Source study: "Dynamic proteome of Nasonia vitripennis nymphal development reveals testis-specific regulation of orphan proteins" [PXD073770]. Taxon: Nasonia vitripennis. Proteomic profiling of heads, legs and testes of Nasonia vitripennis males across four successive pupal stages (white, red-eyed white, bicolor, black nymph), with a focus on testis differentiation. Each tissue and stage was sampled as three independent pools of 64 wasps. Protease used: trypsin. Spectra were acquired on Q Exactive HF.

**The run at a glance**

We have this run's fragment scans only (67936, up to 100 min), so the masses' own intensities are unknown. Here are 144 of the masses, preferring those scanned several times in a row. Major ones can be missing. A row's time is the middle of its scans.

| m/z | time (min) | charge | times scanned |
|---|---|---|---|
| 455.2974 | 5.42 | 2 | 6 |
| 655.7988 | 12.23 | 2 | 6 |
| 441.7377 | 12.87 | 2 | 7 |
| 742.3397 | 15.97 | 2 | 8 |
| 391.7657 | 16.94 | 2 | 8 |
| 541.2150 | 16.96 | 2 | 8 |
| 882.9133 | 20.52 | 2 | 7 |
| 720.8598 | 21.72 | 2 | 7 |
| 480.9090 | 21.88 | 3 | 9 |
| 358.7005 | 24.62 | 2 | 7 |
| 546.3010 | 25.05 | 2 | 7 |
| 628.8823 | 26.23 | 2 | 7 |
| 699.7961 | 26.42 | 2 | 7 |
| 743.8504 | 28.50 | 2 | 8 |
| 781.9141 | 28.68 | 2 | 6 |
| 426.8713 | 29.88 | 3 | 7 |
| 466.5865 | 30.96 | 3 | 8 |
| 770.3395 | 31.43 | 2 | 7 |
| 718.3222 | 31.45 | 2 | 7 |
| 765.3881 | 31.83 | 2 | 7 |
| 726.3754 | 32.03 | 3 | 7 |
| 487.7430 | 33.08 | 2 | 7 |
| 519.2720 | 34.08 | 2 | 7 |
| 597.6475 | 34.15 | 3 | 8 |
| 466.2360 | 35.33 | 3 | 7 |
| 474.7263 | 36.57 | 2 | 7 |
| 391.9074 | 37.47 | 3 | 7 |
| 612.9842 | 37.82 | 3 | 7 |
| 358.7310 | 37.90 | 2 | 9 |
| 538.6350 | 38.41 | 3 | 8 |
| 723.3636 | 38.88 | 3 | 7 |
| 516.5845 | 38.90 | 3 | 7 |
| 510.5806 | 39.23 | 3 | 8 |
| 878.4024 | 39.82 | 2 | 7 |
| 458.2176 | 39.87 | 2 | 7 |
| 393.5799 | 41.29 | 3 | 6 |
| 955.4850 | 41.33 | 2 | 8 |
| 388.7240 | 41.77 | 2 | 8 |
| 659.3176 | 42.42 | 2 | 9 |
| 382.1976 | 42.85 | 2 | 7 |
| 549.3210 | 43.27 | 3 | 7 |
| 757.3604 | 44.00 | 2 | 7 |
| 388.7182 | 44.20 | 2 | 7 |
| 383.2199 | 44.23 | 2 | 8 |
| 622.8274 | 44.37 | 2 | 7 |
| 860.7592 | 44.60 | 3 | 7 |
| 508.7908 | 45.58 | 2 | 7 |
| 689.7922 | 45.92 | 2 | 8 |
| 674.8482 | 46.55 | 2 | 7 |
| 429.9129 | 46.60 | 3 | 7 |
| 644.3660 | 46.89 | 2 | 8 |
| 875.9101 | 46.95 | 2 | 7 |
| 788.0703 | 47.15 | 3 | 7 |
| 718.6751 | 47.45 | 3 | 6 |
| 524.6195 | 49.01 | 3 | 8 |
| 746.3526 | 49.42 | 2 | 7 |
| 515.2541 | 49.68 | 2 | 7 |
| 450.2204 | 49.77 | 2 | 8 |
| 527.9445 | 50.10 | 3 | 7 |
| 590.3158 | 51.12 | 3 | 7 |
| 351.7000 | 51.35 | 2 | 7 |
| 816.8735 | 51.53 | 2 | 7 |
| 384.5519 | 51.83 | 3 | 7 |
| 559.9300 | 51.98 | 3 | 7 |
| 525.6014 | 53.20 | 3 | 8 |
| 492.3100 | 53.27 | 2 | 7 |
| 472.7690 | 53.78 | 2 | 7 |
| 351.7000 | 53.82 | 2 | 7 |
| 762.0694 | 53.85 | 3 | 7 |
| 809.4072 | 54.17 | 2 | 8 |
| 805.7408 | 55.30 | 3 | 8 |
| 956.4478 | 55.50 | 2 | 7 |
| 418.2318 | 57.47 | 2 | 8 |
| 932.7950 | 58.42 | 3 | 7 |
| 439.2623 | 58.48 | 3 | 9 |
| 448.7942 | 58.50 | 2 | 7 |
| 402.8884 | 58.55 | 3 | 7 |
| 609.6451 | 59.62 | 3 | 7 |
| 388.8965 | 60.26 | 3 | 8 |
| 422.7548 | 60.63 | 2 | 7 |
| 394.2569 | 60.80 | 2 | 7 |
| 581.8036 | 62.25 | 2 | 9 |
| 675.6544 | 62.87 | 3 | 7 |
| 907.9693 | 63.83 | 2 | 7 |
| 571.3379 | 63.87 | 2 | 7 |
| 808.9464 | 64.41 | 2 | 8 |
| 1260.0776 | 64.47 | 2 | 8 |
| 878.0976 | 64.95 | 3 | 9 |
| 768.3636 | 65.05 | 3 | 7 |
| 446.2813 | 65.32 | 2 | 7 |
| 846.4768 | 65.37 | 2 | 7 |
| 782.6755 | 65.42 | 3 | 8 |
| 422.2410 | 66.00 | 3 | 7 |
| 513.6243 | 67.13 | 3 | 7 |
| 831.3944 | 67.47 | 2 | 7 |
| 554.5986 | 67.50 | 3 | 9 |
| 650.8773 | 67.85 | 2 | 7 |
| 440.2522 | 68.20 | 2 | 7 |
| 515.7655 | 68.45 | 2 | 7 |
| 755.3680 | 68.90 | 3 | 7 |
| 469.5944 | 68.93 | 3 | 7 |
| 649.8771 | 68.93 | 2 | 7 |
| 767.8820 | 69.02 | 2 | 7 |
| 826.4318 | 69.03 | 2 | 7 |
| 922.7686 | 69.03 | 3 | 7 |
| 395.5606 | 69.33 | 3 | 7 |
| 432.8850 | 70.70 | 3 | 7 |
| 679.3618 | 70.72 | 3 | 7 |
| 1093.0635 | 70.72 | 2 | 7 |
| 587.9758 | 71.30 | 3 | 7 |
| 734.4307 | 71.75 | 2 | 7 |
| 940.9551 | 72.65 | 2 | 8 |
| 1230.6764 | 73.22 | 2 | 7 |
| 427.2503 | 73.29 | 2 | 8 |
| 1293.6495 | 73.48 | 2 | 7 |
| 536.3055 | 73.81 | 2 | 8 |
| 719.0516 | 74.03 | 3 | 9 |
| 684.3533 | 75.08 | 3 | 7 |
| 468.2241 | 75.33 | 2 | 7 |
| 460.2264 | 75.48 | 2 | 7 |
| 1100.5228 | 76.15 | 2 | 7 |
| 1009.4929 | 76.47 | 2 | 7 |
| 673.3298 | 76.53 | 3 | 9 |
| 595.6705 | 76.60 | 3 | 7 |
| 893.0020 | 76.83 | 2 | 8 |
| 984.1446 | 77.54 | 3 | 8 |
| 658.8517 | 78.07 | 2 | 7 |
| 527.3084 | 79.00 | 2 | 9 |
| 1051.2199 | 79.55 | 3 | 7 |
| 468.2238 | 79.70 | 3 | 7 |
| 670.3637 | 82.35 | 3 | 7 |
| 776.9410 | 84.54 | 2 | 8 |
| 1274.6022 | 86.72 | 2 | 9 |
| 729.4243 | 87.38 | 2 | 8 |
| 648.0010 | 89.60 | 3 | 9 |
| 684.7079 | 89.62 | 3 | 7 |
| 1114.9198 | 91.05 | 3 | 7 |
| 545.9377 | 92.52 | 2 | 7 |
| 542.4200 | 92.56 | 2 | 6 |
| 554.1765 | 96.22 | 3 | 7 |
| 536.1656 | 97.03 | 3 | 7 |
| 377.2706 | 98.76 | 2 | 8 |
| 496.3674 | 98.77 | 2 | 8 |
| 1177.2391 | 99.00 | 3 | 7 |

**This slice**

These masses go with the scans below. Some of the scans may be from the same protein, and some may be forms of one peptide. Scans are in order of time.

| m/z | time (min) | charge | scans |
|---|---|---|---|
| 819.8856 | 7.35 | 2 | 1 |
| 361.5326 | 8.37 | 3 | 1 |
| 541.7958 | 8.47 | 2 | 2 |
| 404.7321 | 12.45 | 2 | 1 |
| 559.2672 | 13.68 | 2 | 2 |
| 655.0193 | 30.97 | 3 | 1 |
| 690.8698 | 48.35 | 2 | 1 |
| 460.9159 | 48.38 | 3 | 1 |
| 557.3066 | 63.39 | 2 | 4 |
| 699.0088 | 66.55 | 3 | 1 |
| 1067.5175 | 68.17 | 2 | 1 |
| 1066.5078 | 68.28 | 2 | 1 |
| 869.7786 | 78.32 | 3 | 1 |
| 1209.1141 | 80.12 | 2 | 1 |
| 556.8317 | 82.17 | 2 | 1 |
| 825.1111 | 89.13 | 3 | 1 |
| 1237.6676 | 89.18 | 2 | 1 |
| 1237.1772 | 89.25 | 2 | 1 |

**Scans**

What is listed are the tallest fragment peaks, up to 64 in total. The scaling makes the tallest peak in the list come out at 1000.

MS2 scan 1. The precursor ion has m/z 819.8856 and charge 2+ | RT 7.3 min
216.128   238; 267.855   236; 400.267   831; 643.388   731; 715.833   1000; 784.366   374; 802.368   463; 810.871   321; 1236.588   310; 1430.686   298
Likeliest peptide: AHGHFSDEDKDKPR
Assignment confidence: fairly confident, 90%
Alternatives: nothing close
From: N-alpha-acetyltransferase 15, NatA auxiliary subunit (A0A7M7Q6R8)
Interpreted peaks: y(3) +KPR 400.27 | y(5) +KD 643.39 | y(10) 1236.59 | y(12)^2 +GH 715.83 | y(13)^2 +H 784.37 | precursor-H2O^2 810.87

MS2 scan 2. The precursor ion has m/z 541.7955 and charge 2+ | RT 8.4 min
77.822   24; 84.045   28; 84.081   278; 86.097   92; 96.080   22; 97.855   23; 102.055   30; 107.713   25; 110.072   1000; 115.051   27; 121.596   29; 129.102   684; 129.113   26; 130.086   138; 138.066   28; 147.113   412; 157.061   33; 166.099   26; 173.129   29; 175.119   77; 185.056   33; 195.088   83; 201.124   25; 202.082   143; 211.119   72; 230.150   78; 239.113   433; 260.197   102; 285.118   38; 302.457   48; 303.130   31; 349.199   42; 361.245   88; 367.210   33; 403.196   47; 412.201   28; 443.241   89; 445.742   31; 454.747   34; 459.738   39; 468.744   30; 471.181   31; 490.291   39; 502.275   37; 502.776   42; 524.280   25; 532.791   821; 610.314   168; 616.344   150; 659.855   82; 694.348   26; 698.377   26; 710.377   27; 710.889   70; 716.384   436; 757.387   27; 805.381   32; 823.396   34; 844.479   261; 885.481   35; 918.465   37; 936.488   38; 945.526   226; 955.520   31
Likeliest peptide: HTKPEETLK
Assignment confidence: confident, 99%
Alternatives: nothing close
From: N-alpha-acetyltransferase 15, NatA auxiliary subunit (A0A7M7Q6R8)
Interpreted peaks: y(1) +K 147.11 | y(2) +L 260.20 | y(3) +T 361.25 | y(4) +E 490.29 | y(6) +PE 716.38 | y(7) +K 844.48 | y(8) +T 945.53 | b(2) +HT 239.11 | b(3) +K 367.21 | b(7) 823.40 | b(7)^2 412.20 | b(8) +L 936.49 | b(8)^2 468.74 | y(1)-H2O 129.10 | y(1)-NH3 130.09 | y(6)-H2O 698.38 | b(3)-H2O 349.20 | b(7)-H2O 805.38 | b(7)-H2O^2 403.20 | b(8)-H2O 918.47 | b(8)-H2O^2 459.74 | a(2) 211.12 | precursor-H2O^2 532.79 | int TK 230.15 | E-H2O immonium 84.05 | K-NH3 immonium 84.08 | L/I immonium 86.10 | E immonium 102.06 | H immonium 110.07

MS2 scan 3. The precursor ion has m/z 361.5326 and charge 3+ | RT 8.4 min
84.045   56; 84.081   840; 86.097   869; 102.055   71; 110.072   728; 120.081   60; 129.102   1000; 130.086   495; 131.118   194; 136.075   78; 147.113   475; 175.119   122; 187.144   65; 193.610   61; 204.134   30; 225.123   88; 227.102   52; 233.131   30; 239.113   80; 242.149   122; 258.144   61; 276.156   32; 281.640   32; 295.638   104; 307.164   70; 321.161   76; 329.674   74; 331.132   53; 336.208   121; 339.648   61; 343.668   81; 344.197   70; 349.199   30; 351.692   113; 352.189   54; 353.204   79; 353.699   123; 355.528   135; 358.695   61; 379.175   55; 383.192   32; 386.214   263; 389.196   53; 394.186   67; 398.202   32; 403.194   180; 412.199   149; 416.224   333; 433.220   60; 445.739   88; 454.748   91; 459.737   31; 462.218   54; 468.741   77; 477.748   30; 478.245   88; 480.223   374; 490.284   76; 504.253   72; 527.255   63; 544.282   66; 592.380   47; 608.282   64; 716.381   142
Same neutral mass as scan 2, in a different charge state and at about the same time. Recurring here: scan 2's b(2), b(7)^2, b(8)^2, y(1), y(4) and y(6).
Likeliest peptide: HTKPEETLK
Assignment confidence: confident, 98%
Alternatives: nothing close
From: N-alpha-acetyltransferase 15, NatA auxiliary subunit (A0A7M7Q6R8)
Interpreted peaks: y(1) +K 147.11 | y(4) +ETL 490.28 | y(6) +PE 716.38 | y(6)^2 358.70 | b(2) +HT 239.11 | b(7)^2 412.20 | b(8)^2 +L 468.74 | y(1)-H2O 129.10 | y(1)-NH3 130.09 | b(3)-H2O 349.20 | b(7)-H2O^2 403.19 | b(8)-H2O^2 459.74 | precursor-H2O^3 355.53 | E-H2O immonium 84.05 | K-NH3 immonium 84.08 | L/I immonium 86.10 | E immonium 102.06 | H immonium 110.07

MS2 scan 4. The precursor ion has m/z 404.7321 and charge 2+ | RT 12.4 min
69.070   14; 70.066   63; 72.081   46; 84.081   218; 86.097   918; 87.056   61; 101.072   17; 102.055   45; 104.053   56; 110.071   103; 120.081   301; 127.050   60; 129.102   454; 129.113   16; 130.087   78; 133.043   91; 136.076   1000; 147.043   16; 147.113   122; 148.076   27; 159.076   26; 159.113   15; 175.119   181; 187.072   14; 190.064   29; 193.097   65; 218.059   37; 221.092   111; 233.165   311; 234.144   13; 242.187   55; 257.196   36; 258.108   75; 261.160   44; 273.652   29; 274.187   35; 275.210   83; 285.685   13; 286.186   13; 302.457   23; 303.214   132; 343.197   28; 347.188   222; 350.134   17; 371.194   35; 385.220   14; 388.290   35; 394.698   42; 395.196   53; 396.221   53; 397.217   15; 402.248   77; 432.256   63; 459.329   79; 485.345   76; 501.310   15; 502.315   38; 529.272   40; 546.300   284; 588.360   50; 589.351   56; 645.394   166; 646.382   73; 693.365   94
Likeliest peptide: YGEALKK
Assignment confidence: confident, 99%
Alternatives: nothing close
From: N-alpha-acetyltransferase 15, NatA auxiliary subunit (A0A7M7Q6R8)
Interpreted peaks: y(1) +K 147.11 | y(2) +K 275.21 | y(3) +L 388.29 | y(4) +A 459.33 | y(6) +GE 645.39 | b(2) +YG 221.09 | b(3) +E 350.13 | y(1)-H2O 129.10 | y(1)-NH3 130.09 | y(2)-H2O 257.20 | y(5)-H2O^2 285.69 | a(2) 193.10 | precursor-NH3^2 396.22 | int GE-CO 159.08 | int GE 187.07 | int LK 242.19 | int GEA 258.11 | int GEAL 371.19 | K-NH3 immonium 84.08 | L/I immonium 86.10 | E immonium 102.06 | Y immonium 136.08

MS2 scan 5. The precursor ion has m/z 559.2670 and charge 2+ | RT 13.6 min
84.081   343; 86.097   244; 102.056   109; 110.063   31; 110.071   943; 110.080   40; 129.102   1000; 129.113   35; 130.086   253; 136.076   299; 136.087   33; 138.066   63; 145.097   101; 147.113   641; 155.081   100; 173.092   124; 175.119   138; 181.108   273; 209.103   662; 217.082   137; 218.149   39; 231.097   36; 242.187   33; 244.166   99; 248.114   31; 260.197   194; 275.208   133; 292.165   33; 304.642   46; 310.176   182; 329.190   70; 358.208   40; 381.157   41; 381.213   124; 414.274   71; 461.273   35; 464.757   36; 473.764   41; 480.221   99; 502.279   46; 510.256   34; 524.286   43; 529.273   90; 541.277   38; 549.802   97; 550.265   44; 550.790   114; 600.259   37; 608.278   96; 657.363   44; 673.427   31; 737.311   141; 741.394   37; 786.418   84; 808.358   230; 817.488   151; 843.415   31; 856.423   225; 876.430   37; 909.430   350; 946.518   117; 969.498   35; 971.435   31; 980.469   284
Likeliest peptide: HAGDVQEAYK
Assignment confidence: confident, 99%
Alternatives: nothing close
From: N-alpha-acetyltransferase 15, NatA auxiliary subunit (A0A7M7Q6R8)
Interpreted peaks: y(1) +K 147.11 | y(2) +Y 310.18 | y(3) +A 381.21 | y(4) +E 510.26 | y(8) 909.43 | y(9) +A 980.47 | b(2) +HA 209.10 | b(5) +GDV 480.22 | b(6) +Q 608.28 | b(6)^2 304.64 | b(8) +EA 808.36 | y(1)-H2O 129.10 | y(1)-NH3 130.09 | y(2)-H2O 292.17 | b(3)-H2O 248.11 | a(2) 181.11 | precursor-H2O^2 550.27 | K-NH3 immonium 84.08 | E immonium 102.06 | H immonium 110.07 | Y immonium 136.08

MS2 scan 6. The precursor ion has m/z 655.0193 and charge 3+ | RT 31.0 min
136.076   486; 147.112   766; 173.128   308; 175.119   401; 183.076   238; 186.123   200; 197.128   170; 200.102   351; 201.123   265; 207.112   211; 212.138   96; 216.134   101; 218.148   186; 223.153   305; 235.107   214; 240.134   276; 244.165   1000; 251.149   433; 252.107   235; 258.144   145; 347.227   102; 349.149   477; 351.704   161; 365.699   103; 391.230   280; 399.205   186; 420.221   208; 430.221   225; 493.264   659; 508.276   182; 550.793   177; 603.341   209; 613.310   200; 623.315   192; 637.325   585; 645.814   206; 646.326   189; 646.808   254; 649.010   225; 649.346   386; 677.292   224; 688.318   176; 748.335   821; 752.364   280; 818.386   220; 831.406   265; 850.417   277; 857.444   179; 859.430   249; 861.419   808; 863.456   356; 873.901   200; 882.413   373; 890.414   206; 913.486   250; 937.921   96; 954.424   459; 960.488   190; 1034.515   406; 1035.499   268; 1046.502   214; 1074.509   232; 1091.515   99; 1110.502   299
Likeliest peptide: HLDKHVEQIC[+57.0215]DKITVK
Assignment confidence: confident, 99%
Alternatives: nothing close
From: N-alpha-acetyltransferase 15, NatA auxiliary subunit (A0A7M7Q6R8)
Interpreted peaks: y(1) +K 147.11 | y(3) +TV 347.23 | y(7) 863.46 | y(15)^2 913.49 | b(2) +HL 251.15 | b(6)^2 365.70 | b(7) +E 859.43 | b(7)^2 430.22 | b(9)^2 +QI 550.79 | b(11)^2 +C[+57.0215]D 688.32 | b(12)^2 +K 752.36 | b(5)-H2O 613.31 | b(14)-H2O^2 850.42 | a(2) 223.15 | precursor-H2O^3 649.01 | precursor-H2O^3 M+1 649.35

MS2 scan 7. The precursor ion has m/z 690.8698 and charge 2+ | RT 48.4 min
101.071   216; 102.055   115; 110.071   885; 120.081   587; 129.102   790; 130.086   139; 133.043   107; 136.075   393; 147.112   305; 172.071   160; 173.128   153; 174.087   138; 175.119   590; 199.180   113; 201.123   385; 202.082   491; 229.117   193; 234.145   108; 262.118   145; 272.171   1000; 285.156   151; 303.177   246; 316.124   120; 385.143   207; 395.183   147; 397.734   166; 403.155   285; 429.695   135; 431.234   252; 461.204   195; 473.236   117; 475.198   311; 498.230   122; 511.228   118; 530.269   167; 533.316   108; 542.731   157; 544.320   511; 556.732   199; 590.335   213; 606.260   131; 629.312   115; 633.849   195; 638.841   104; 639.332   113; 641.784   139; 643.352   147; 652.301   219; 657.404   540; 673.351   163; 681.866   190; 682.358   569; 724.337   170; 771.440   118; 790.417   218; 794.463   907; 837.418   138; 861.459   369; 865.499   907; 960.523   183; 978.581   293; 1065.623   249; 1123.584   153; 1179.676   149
Likeliest peptide: NSNSLAHLLQGAR
Assignment confidence: confident, 99%
Alternatives: nothing close
From: N-alpha-acetyltransferase 15, NatA auxiliary subunit (A0A7M7Q6R8)
Interpreted peaks: y(1) +R 175.12 | y(3) +GA 303.18 | y(4) +Q 431.23 | y(5) +L 544.32 | y(6) +L 657.40 | y(7) +H 794.46 | y(7)^2 397.73 | y(8) +A 865.50 | y(9) +L 978.58 | y(10) +S 1065.62 | y(10)^2 533.32 | y(11)^2 +N 590.34 | y(12)^2 +S 633.85 | b(2) +NS 202.08 | b(3) +N 316.12 | b(4) +S 403.16 | b(7) +LAH 724.34 | b(8) +L 837.42 | b(4)-H2O 385.14 | b(5)-H2O 498.23 | a(2) 174.09 | precursor-H2O^2 681.87 | precursor-NH3^2 682.36 | int SL-CO 173.13 | int SL 201.12 | Q immonium 101.07 | H immonium 110.07

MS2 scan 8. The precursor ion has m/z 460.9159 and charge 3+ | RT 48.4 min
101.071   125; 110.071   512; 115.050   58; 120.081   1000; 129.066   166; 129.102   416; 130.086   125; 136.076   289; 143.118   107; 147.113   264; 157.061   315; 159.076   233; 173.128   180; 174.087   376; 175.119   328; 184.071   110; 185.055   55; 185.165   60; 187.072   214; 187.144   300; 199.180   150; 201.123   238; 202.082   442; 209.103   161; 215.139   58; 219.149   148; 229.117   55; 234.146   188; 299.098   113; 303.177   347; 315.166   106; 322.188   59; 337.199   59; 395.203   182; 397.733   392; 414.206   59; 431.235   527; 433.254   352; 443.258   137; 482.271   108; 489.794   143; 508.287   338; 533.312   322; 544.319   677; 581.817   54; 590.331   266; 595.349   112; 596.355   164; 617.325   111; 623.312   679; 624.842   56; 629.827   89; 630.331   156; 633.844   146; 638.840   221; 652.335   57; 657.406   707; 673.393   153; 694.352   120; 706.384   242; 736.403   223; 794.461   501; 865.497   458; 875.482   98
The same neutral mass as scan 7, in a different charge state and at about the same time. The peaks in common include scan 7's y(5), y(6), y(7), y(7)^2, y(8), y(10)^2, y(11)^2 and y(12)^2.
Likeliest peptide: NSNSLAHLLQGAR
Assignment confidence: confident, 99%
Alternatives: nothing close
From: N-alpha-acetyltransferase 15, NatA auxiliary subunit (A0A7M7Q6R8)
Interpreted peaks: y(1) +R 175.12 | y(3) +GA 303.18 | y(4) +Q 431.24 | y(5) +L 544.32 | y(6) +L 657.41 | y(7) +H 794.46 | y(7)^2 397.73 | y(8) +A 865.50 | y(8)^2 433.25 | y(9)^2 +L 489.79 | y(10)^2 +S 533.31 | y(11)^2 +N 590.33 | y(12)^2 +S 633.84 | b(2) +NS 202.08 | y(4)-NH3 414.21 | y(11)-NH3^2 581.82 | y(12)-H2O^2 624.84 | b(2)-H2O 184.07 | b(2)-NH3 185.06 | b(3)-NH3 299.10 | a(2) 174.09 | int GA 129.07 | int SL-CO 173.13 | int SL 201.12 | int AH 209.10 | int NSL 315.17 | int LAH 322.19 | Q immonium 101.07 | H immonium 110.07

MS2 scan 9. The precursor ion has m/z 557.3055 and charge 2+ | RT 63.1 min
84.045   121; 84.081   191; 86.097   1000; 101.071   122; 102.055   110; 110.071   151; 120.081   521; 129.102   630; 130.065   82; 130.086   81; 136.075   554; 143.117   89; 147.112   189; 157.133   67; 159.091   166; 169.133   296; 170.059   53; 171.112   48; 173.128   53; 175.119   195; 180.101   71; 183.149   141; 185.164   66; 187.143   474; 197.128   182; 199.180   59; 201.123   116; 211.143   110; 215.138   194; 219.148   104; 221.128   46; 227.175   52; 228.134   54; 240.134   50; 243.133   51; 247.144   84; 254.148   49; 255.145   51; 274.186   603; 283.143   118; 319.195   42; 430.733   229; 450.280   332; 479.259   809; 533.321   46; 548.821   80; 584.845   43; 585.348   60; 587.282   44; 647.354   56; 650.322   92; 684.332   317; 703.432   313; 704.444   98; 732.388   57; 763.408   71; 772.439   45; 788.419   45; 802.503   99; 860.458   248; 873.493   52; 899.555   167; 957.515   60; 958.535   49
Likeliest peptide: GVPPLFNDVR
Assignment confidence: confident, 99%
Alternatives: nothing close
From: N-alpha-acetyltransferase 15, NatA auxiliary subunit (A0A7M7Q6R8)
Interpreted peaks: y(1) +R 175.12 | y(2) +V 274.19 | y(5) +FND 650.32 | y(6) +L 763.41 | y(7) +P 860.46 | y(7)^2 430.73 | y(8) +P 957.52 | y(8)^2 479.26 | b(3) +GVP 254.15 | a(2) 129.10 | int VP-CO 169.13 | int PL-CO 183.15 | int VP 197.13 | int PL 211.14 | int PLFND 587.28 | int PPLFND 684.33 | L/I immonium 86.10 | F immonium 120.08
Apparently also in the isolation window: TLPVGILTTAK/2 at m/z 557.35, with y(1) 147.11 | b(2) 215.14 | y(3) 319.20 | y(7) 703.43 | y(8) 802.50 | y(9) 899.56

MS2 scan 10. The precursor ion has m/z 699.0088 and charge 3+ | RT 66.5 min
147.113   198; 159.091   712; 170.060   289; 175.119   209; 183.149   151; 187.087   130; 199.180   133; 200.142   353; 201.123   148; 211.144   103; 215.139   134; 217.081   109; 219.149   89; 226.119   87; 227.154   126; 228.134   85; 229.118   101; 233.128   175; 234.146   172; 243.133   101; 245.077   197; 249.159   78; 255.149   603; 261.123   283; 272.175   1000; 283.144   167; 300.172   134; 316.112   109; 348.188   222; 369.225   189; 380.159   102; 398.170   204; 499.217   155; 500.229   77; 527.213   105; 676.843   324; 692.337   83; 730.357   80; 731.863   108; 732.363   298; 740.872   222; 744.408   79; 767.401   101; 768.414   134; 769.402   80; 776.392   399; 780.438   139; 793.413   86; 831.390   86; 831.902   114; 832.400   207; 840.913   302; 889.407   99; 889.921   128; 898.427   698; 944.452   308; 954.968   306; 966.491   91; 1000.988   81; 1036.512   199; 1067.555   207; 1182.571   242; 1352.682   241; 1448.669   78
Likeliest peptide: WLDEAQGLDTADRYINSK
Assignment confidence: confident, 99%
Alternatives: nothing close
From: N-alpha-acetyltransferase 15, NatA auxiliary subunit (A0A7M7Q6R8)
Interpreted peaks: y(1) +K 147.11 | y(2) +S 234.15 | y(3) +N 348.19 | y(6) +RYI 780.44 | y(8) +AD 966.49 | y(9) +T 1067.56 | y(10) +D 1182.57 | y(12) +GL 1352.68 | y(12)^2 676.84 | y(13)^2 +Q 740.87 | y(14)^2 +A 776.39 | y(15)^2 +E 840.91 | y(16)^2 +D 898.43 | y(17)^2 +L 954.97 | b(2) +WL 300.17 | y(13)-H2O^2 731.86 | y(13)-NH3^2 732.36 | y(15)-H2O^2 831.90 | y(15)-NH3^2 832.40 | y(16)-NH3^2 889.92 | a(2) 272.18 | int LD-CO 201.12 | int DT 217.08 | int IN 228.13 | int LD 229.12 | int DE 245.08 | int DEA 316.11 | W immonium 159.09

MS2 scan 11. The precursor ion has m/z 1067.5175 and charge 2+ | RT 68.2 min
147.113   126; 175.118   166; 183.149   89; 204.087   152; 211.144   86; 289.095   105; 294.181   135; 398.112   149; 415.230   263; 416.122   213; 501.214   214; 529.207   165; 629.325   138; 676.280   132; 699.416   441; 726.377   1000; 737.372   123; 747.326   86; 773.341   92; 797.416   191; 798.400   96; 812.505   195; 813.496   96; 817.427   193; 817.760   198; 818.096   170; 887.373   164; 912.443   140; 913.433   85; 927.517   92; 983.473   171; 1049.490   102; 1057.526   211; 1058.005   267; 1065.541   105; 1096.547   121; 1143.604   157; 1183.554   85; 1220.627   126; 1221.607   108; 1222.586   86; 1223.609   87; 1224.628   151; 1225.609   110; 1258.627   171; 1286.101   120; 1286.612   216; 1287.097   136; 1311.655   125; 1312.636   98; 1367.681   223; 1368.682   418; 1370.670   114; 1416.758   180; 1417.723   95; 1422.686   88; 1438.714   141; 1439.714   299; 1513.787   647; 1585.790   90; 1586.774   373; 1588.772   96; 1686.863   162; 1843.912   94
Likeliest peptide: QC[+57.0215]SGIFAGSSASQLNAEYLK as its M+3 isotope
Assignment confidence: fairly confident, 90%
Alternatives: nothing close
From: N-alpha-acetyltransferase 15, NatA auxiliary subunit (A0A7M7Q6R8)
Interpreted peaks: y(1) +K 147.11 | y(6) 737.37 | y(9) +SQL 1065.54 | y(11) +SA 1223.61 | y(13) +GS 1367.68 | y(14) +A 1438.71 | y(15) +F 1585.79 | b(2) +QC[+57.0215] 289.10 | b(4)-NH3 416.12 | b(5)-NH3 529.21 | b(6)-NH3 676.28 | b(7)-NH3 747.33 | y(13) M+1 1368.68 | y(14) M+1 1439.71

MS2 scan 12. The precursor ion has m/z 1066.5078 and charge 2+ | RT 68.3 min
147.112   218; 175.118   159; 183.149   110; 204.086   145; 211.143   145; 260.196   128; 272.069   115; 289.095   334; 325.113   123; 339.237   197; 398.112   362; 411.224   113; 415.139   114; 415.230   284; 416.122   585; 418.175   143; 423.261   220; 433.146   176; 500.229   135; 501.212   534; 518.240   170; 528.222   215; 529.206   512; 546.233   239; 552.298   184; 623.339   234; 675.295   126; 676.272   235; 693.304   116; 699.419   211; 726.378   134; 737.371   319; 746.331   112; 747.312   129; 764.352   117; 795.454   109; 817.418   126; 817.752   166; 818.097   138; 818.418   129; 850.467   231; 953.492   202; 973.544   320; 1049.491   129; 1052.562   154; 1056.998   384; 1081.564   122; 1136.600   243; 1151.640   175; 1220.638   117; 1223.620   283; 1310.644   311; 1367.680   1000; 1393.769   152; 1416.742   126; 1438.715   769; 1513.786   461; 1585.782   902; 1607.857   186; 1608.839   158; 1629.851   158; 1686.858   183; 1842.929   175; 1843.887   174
Likeliest peptide: QC[+57.0215]SGIFAGSSASQLNAEYLK as its M+1 isotope
Assignment confidence: confident, 99%
Alternatives: nothing close
From: N-alpha-acetyltransferase 15, NatA auxiliary subunit (A0A7M7Q6R8)
Interpreted peaks: y(1) +K 147.11 | y(2) +L 260.20 | y(3) +Y 423.26 | y(4) +E 552.30 | y(5) +A 623.34 | y(6) +N 737.37 | y(7) +L 850.47 | y(10) +ASQ 1136.60 | y(11) +S 1223.62 | y(12) +S 1310.64 | y(13) +G 1367.68 | y(14) +A 1438.72 | y(15) +F 1585.78 | y(18) +SGI 1842.93 | b(2) +QC[+57.0215] 289.10 | b(4) +SG 433.15 | b(5) +I 546.23 | b(6) +F 693.30 | b(7) +A 764.35 | b(2)-NH3 272.07 | b(4)-H2O 415.14 | b(4)-NH3 416.12 | b(5)-H2O 528.22 | b(5)-NH3 529.21 | b(6)-H2O 675.30 | b(6)-NH3 676.27 | b(7)-H2O 746.33 | b(7)-NH3 747.31 | a(5) 518.24 | precursor-H2O^2 1057.00 | int C[+57.0215]SGI 418.18

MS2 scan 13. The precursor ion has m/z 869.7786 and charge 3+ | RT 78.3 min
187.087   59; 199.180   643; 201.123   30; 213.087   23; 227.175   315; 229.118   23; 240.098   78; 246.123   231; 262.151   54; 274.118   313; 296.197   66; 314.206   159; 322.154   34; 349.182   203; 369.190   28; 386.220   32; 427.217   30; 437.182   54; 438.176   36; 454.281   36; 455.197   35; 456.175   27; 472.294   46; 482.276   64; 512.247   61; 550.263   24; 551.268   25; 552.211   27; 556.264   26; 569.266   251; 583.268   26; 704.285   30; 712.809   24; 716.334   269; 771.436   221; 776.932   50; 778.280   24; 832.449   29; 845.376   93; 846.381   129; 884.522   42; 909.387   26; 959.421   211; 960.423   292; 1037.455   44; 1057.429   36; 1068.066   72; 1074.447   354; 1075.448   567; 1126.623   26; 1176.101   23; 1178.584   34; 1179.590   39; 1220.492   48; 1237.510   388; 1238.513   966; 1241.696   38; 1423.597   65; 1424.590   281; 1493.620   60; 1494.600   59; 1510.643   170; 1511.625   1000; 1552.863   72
Likeliest peptide: QQTDPDLEQPTLDELIPEKLER
Assignment confidence: fairly confident, 90%
Alternatives: nothing close
From: N-alpha-acetyltransferase 15, NatA auxiliary subunit (A0A7M7Q6R8)
Interpreted peaks: y(6) 771.44 | y(6)^2 386.22 | y(7) +I 884.52 | y(13) 1552.86 | y(13)^2 776.93 | y(18)^2 1068.07 | y(20)^2 +TD 1176.10 | y(14)-NH3^2 832.45 | b(2)-NH3 240.10 | b(4)-NH3 456.18 | b(8)-H2O 909.39 | b(9)-H2O 1037.46
Apparently also in the isolation window: LISWYDNEFGYSSR/2 at m/z 868.90, with b(2) 227.18 | y(2) 262.15 | b(3) 314.21 | y(3) 349.18 | y(4) 512.25 | y(5) 569.27 | y(6) 716.33 | y(7) 845.38 | y(8) 959.42 | y(9) 1074.45 | y(10) 1237.51 | y(11) 1423.60

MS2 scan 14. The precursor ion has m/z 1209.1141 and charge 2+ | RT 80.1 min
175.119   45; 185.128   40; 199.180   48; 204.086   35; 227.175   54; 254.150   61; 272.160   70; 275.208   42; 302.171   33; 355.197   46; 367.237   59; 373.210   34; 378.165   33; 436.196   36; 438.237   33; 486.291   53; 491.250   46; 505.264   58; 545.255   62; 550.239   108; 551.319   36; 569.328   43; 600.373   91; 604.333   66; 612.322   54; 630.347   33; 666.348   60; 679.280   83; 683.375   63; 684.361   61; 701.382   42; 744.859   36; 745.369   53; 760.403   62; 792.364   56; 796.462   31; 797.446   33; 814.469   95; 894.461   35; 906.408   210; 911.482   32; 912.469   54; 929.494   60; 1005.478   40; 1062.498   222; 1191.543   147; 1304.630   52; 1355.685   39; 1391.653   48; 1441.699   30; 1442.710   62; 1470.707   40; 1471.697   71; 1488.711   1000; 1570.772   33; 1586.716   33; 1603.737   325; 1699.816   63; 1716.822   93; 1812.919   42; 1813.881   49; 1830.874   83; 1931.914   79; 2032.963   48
Likeliest peptide: AISLTTNLDPSLEGVNLENC[+57.0215]TR
Assignment confidence: fairly confident, 90%
Alternatives: nothing close
From: N-alpha-acetyltransferase 15, NatA auxiliary subunit (A0A7M7Q6R8)
Interpreted peaks: y(1) +R 175.12 | y(3) +C[+57.0215]T 436.20 | y(4) +N 550.24 | y(5) +E 679.28 | y(6) +L 792.36 | y(7) +N 906.41 | y(8) +V 1005.48 | y(9) +G 1062.50 | y(10) +E 1191.54 | y(11) +L 1304.63 | y(12) +S 1391.65 | y(13) +P 1488.71 | y(13)^2 744.86 | y(14) +D 1603.74 | y(15) +L 1716.82 | y(16) +N 1830.87 | y(17) +T 1931.91 | y(18) +T 2032.96 | b(2) +AI 185.13 | b(3) +S 272.16 | b(5) +LT 486.29 | b(7) +TN 701.38 | b(8) +L 814.47 | b(9) +D 929.49 | y(13)-H2O 1470.71 | y(13)-NH3 1471.70 | y(14)-NH3 1586.72 | b(3)-H2O 254.15 | b(4)-H2O 367.24 | b(6)-H2O 569.33 | b(7)-H2O 683.38 | b(7)-NH3 684.36 | b(8)-H2O 796.46 | b(8)-NH3 797.45 | b(9)-H2O 911.48 | b(9)-NH3 912.47 | int SLT 302.17

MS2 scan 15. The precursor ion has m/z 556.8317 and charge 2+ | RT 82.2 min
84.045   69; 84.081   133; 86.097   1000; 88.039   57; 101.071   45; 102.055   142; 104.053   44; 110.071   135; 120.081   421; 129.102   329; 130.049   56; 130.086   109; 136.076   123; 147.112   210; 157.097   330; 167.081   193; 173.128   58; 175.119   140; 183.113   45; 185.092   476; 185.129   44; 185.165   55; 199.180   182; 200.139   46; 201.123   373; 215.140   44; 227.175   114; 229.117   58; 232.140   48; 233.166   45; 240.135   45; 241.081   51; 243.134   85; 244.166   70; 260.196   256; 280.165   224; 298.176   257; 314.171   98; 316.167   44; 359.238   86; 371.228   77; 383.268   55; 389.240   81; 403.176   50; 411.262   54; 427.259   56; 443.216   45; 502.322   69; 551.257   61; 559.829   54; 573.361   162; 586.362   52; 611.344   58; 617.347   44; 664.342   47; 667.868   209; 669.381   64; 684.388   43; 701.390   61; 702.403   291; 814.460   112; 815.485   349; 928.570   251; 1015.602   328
Likeliest peptide: PSLLEALELK
Assignment confidence: confident, 99%
Alternatives: nothing close
From: Ubiquitin-like domain-containing protein (A0A7M7T9E3)
Interpreted peaks: y(1) +K 147.11 | y(2) +L 260.20 | y(3) +E 389.24 | y(4) +L 502.32 | y(5) +A 573.36 | y(6) +E 702.40 | y(7) +L 815.49 | y(8) +L 928.57 | y(9) +S 1015.60 | b(2) +PS 185.09 | b(3) +L 298.18 | b(4) +L 411.26 | b(6) +EA 611.34 | y(1)-H2O 129.10 | y(1)-NH3 130.09 | y(3)-H2O 371.23 | y(6)-H2O 684.39 | b(2)-H2O 167.08 | b(3)-H2O 280.17 | a(2) 157.10 | a(4) 383.27 | int SL-CO 173.13 | int SL-H2O 183.11 | int AL 185.13 | int LL-CO 199.18 | int SL 201.12 | int LE-CO 215.14 | int LL 227.18 | int LE 243.13 | int LEA 314.17 | int EALE 443.22 | E-H2O immonium 84.05 | K-NH3 immonium 84.08 | L/I immonium 86.10 | E immonium 102.06

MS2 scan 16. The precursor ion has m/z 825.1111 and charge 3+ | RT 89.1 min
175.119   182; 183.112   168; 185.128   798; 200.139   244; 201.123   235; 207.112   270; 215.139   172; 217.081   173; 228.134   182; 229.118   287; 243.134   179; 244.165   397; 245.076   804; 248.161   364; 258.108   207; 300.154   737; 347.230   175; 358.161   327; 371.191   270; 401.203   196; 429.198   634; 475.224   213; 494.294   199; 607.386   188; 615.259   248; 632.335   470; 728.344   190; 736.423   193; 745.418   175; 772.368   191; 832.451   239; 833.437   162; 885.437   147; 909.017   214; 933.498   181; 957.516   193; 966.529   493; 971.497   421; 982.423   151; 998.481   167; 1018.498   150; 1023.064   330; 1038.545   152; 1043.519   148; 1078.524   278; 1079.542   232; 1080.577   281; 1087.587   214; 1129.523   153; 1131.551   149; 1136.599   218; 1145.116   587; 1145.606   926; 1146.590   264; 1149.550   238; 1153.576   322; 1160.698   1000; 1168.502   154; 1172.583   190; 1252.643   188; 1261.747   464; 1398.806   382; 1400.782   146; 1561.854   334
Likeliest peptide: ALDEIDAAIYHTPTLIELFVTK
Assignment confidence: confident, 99%
Alternatives: nothing close
From: N-alpha-acetyltransferase 15, NatA auxiliary subunit (A0A7M7Q6R8)
Interpreted peaks: y(2) +TK 248.16 | y(3) +V 347.23 | y(4) +F 494.29 | y(5) +L 607.39 | y(6) +E 736.42 | y(10) 1160.70 | y(11) +T 1261.75 | y(12) +H 1398.81 | y(13) +Y 1561.85 | y(16)^2 +AAI 909.02 | y(17)^2 +D 966.53 | y(18)^2 +I 1023.06 | y(19)^2 +E 1087.59 | y(20)^2 +D 1145.12 | b(2) +AL 185.13 | b(3) +D 300.15 | b(4) +E 429.20 | b(7) +IDA 728.34 | y(17)-H2O^2 957.52 | y(20)-NH3^2 1136.60 | a(4) 401.20 | int VT-H2O 183.11 | int VT 201.12 | int TL 215.14 | int DE-CO 217.08 | int LD 229.12 | int EI 243.13 | int DE 245.08 | int DAA 258.11 | int LDE 358.16 | int IDAA 371.19

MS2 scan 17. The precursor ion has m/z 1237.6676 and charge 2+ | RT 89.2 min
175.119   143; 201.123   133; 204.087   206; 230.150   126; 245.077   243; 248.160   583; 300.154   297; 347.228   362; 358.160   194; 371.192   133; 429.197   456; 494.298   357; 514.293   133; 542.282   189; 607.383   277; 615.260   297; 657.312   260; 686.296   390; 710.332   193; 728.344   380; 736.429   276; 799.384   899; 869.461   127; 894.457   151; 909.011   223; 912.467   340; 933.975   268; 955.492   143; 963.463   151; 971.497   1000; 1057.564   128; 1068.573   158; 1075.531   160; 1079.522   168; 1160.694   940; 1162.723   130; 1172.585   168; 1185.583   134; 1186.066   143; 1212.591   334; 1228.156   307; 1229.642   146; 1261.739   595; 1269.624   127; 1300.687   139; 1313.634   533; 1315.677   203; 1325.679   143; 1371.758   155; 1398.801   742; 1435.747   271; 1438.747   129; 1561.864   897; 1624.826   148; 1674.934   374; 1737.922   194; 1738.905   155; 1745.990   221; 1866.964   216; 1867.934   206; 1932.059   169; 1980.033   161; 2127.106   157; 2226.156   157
Likeliest peptide: ALDEIDAAIYHTPTLIELFVTK as its M+1 isotope
Assignment confidence: confident, 99%
Alternatives: nothing close
From: N-alpha-acetyltransferase 15, NatA auxiliary subunit (A0A7M7Q6R8)
Interpreted peaks: y(2) +TK 248.16 | y(3) +V 347.23 | y(4) +F 494.30 | y(5) +L 607.38 | y(6) +E 736.43 | y(10) 1160.69 | y(11) +T 1261.74 | y(12) +H 1398.80 | y(13) +Y 1561.86 | y(14) +I 1674.93 | y(15) +A 1745.99 | y(16)^2 +A 909.01 | y(17) +D 1932.06 | b(3) +ALD 300.15 | b(4) +E 429.20 | b(5) +I 542.28 | b(6) +D 657.31 | b(7) +A 728.34 | b(8) +A 799.38 | b(9) +I 912.47 | b(10) +Y 1075.53 | b(11) +H 1212.59 | b(12) +T 1313.63 | b(15) +PTL 1624.83 | b(16) +I 1737.92 | b(16)^2 869.46 | b(17) +E 1866.96 | b(17)^2 933.98 | b(18) +L 1980.03 | b(19) +F 2127.11 | b(20) +V 2226.16 | y(2)-H2O 230.15 | b(7)-H2O 710.33 | b(9)-H2O 894.46 | precursor-H2O^2 1228.16 | int VT 201.12 | int DE 245.08 | int LDE 358.16 | int IDAA 371.19

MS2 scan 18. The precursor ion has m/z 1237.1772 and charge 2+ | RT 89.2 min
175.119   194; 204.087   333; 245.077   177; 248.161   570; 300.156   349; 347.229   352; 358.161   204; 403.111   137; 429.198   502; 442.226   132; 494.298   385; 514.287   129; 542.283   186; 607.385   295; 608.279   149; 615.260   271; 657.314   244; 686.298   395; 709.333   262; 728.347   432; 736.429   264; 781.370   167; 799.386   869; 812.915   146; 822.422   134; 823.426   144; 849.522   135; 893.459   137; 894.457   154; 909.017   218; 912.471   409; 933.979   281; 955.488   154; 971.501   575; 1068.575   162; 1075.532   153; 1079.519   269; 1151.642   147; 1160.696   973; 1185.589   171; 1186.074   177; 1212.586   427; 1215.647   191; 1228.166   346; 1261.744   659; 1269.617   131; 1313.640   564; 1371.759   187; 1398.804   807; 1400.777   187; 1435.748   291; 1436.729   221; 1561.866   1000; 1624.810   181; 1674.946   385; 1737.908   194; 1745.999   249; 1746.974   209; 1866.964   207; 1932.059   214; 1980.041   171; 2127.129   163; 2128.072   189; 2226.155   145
The same neutral mass as scan 16, in a different charge state and at about the same time. Recurring here: scan 16's y(4), y(5), y(6), y(10), y(11), y(12), y(13) and y(16)^2.
Likeliest peptide: ALDEIDAAIYHTPTLIELFVTK
Assignment confidence: fairly confident, 90%
Alternatives: nothing close
From: N-alpha-acetyltransferase 15, NatA auxiliary subunit (A0A7M7Q6R8)
Interpreted peaks: y(2) +TK 248.16 | y(3) +V 347.23 | y(4) +F 494.30 | y(5) +L 607.39 | y(6) +E 736.43 | y(10) 1160.70 | y(11) +T 1261.74 | y(12) +H 1398.80 | y(13) +Y 1561.87 | y(14) +I 1674.95 | y(15) +A 1746.00 | y(16)^2 +A 909.02 | y(17) +D 1932.06 | b(3) +ALD 300.16 | b(4) +E 429.20 | b(5) +I 542.28 | b(6) +D 657.31 | b(7) +A 728.35 | b(8) +A 799.39 | b(9) +I 912.47 | b(10) +Y 1075.53 | b(11) +H 1212.59 | b(12) +T 1313.64 | b(15) +PTL 1624.81 | b(15)^2 812.92 | b(16) +I 1737.91 | b(17) +E 1866.96 | b(17)^2 933.98 | b(18) +L 1980.04 | b(20) +FV 2226.16 | b(8)-H2O 781.37 | b(9)-H2O 894.46 | a(5) 514.29 | precursor-H2O^2 1228.17 | int DE 245.08 | int LDE 358.16

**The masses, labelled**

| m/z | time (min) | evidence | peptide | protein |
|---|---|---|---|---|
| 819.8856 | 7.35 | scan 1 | AHGHFSDEDKDKPR | N-alpha-acetyltransferase 15, NatA auxiliary subunit (A0A7M7Q6R8) |
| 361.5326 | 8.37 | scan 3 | HTKPEETLK | N-alpha-acetyltransferase 15, NatA auxiliary subunit (A0A7M7Q6R8) |
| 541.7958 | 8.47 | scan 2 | HTKPEETLK | N-alpha-acetyltransferase 15, NatA auxiliary subunit (A0A7M7Q6R8) |
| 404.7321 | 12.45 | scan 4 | YGEALKK | N-alpha-acetyltransferase 15, NatA auxiliary subunit (A0A7M7Q6R8) |
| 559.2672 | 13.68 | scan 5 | HAGDVQEAYK | N-alpha-acetyltransferase 15, NatA auxiliary subunit (A0A7M7Q6R8) |
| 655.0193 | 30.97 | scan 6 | HLDKHVEQIC[+57.0215]DKITVK | N-alpha-acetyltransferase 15, NatA auxiliary subunit (A0A7M7Q6R8) |
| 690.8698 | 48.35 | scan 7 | NSNSLAHLLQGAR | N-alpha-acetyltransferase 15, NatA auxiliary subunit (A0A7M7Q6R8) |
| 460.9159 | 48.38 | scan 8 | NSNSLAHLLQGAR | N-alpha-acetyltransferase 15, NatA auxiliary subunit (A0A7M7Q6R8) |
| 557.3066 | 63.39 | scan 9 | GVPPLFNDVR | N-alpha-acetyltransferase 15, NatA auxiliary subunit (A0A7M7Q6R8) |
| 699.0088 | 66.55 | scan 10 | WLDEAQGLDTADRYINSK | N-alpha-acetyltransferase 15, NatA auxiliary subunit (A0A7M7Q6R8) |
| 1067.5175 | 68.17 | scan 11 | QC[+57.0215]SGIFAGSSASQLNAEYLK as its M+3 isotope | N-alpha-acetyltransferase 15, NatA auxiliary subunit (A0A7M7Q6R8) |
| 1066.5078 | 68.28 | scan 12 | QC[+57.0215]SGIFAGSSASQLNAEYLK as its M+1 isotope | N-alpha-acetyltransferase 15, NatA auxiliary subunit (A0A7M7Q6R8) |
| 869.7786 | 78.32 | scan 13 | QQTDPDLEQPTLDELIPEKLER | N-alpha-acetyltransferase 15, NatA auxiliary subunit (A0A7M7Q6R8) |
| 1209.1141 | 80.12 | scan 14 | AISLTTNLDPSLEGVNLENC[+57.0215]TR | N-alpha-acetyltransferase 15, NatA auxiliary subunit (A0A7M7Q6R8) |
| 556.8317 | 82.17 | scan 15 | PSLLEALELK | Ubiquitin-like domain-containing protein (A0A7M7T9E3) |
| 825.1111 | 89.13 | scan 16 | ALDEIDAAIYHTPTLIELFVTK | N-alpha-acetyltransferase 15, NatA auxiliary subunit (A0A7M7Q6R8) |
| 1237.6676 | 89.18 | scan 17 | ALDEIDAAIYHTPTLIELFVTK as its M+1 isotope | N-alpha-acetyltransferase 15, NatA auxiliary subunit (A0A7M7Q6R8) |
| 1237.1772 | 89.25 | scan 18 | ALDEIDAAIYHTPTLIELFVTK | N-alpha-acetyltransferase 15, NatA auxiliary subunit (A0A7M7Q6R8) |

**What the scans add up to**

- Scans 1, 2, 3, 4, 5, 6, 7, 8, 9, 10, 11, 12, 13, 14, 16, 17 and 18: 12 peptides of N-alpha-acetyltransferase 15, NatA auxiliary subunit (A0A7M7Q6R8). These scans cover residues 210-225, 268-276, 319-328, 353-366, 392-413, 419-446, 500-506, 627-648, 734-753, 755-767 and 780-801 of its 867 residues.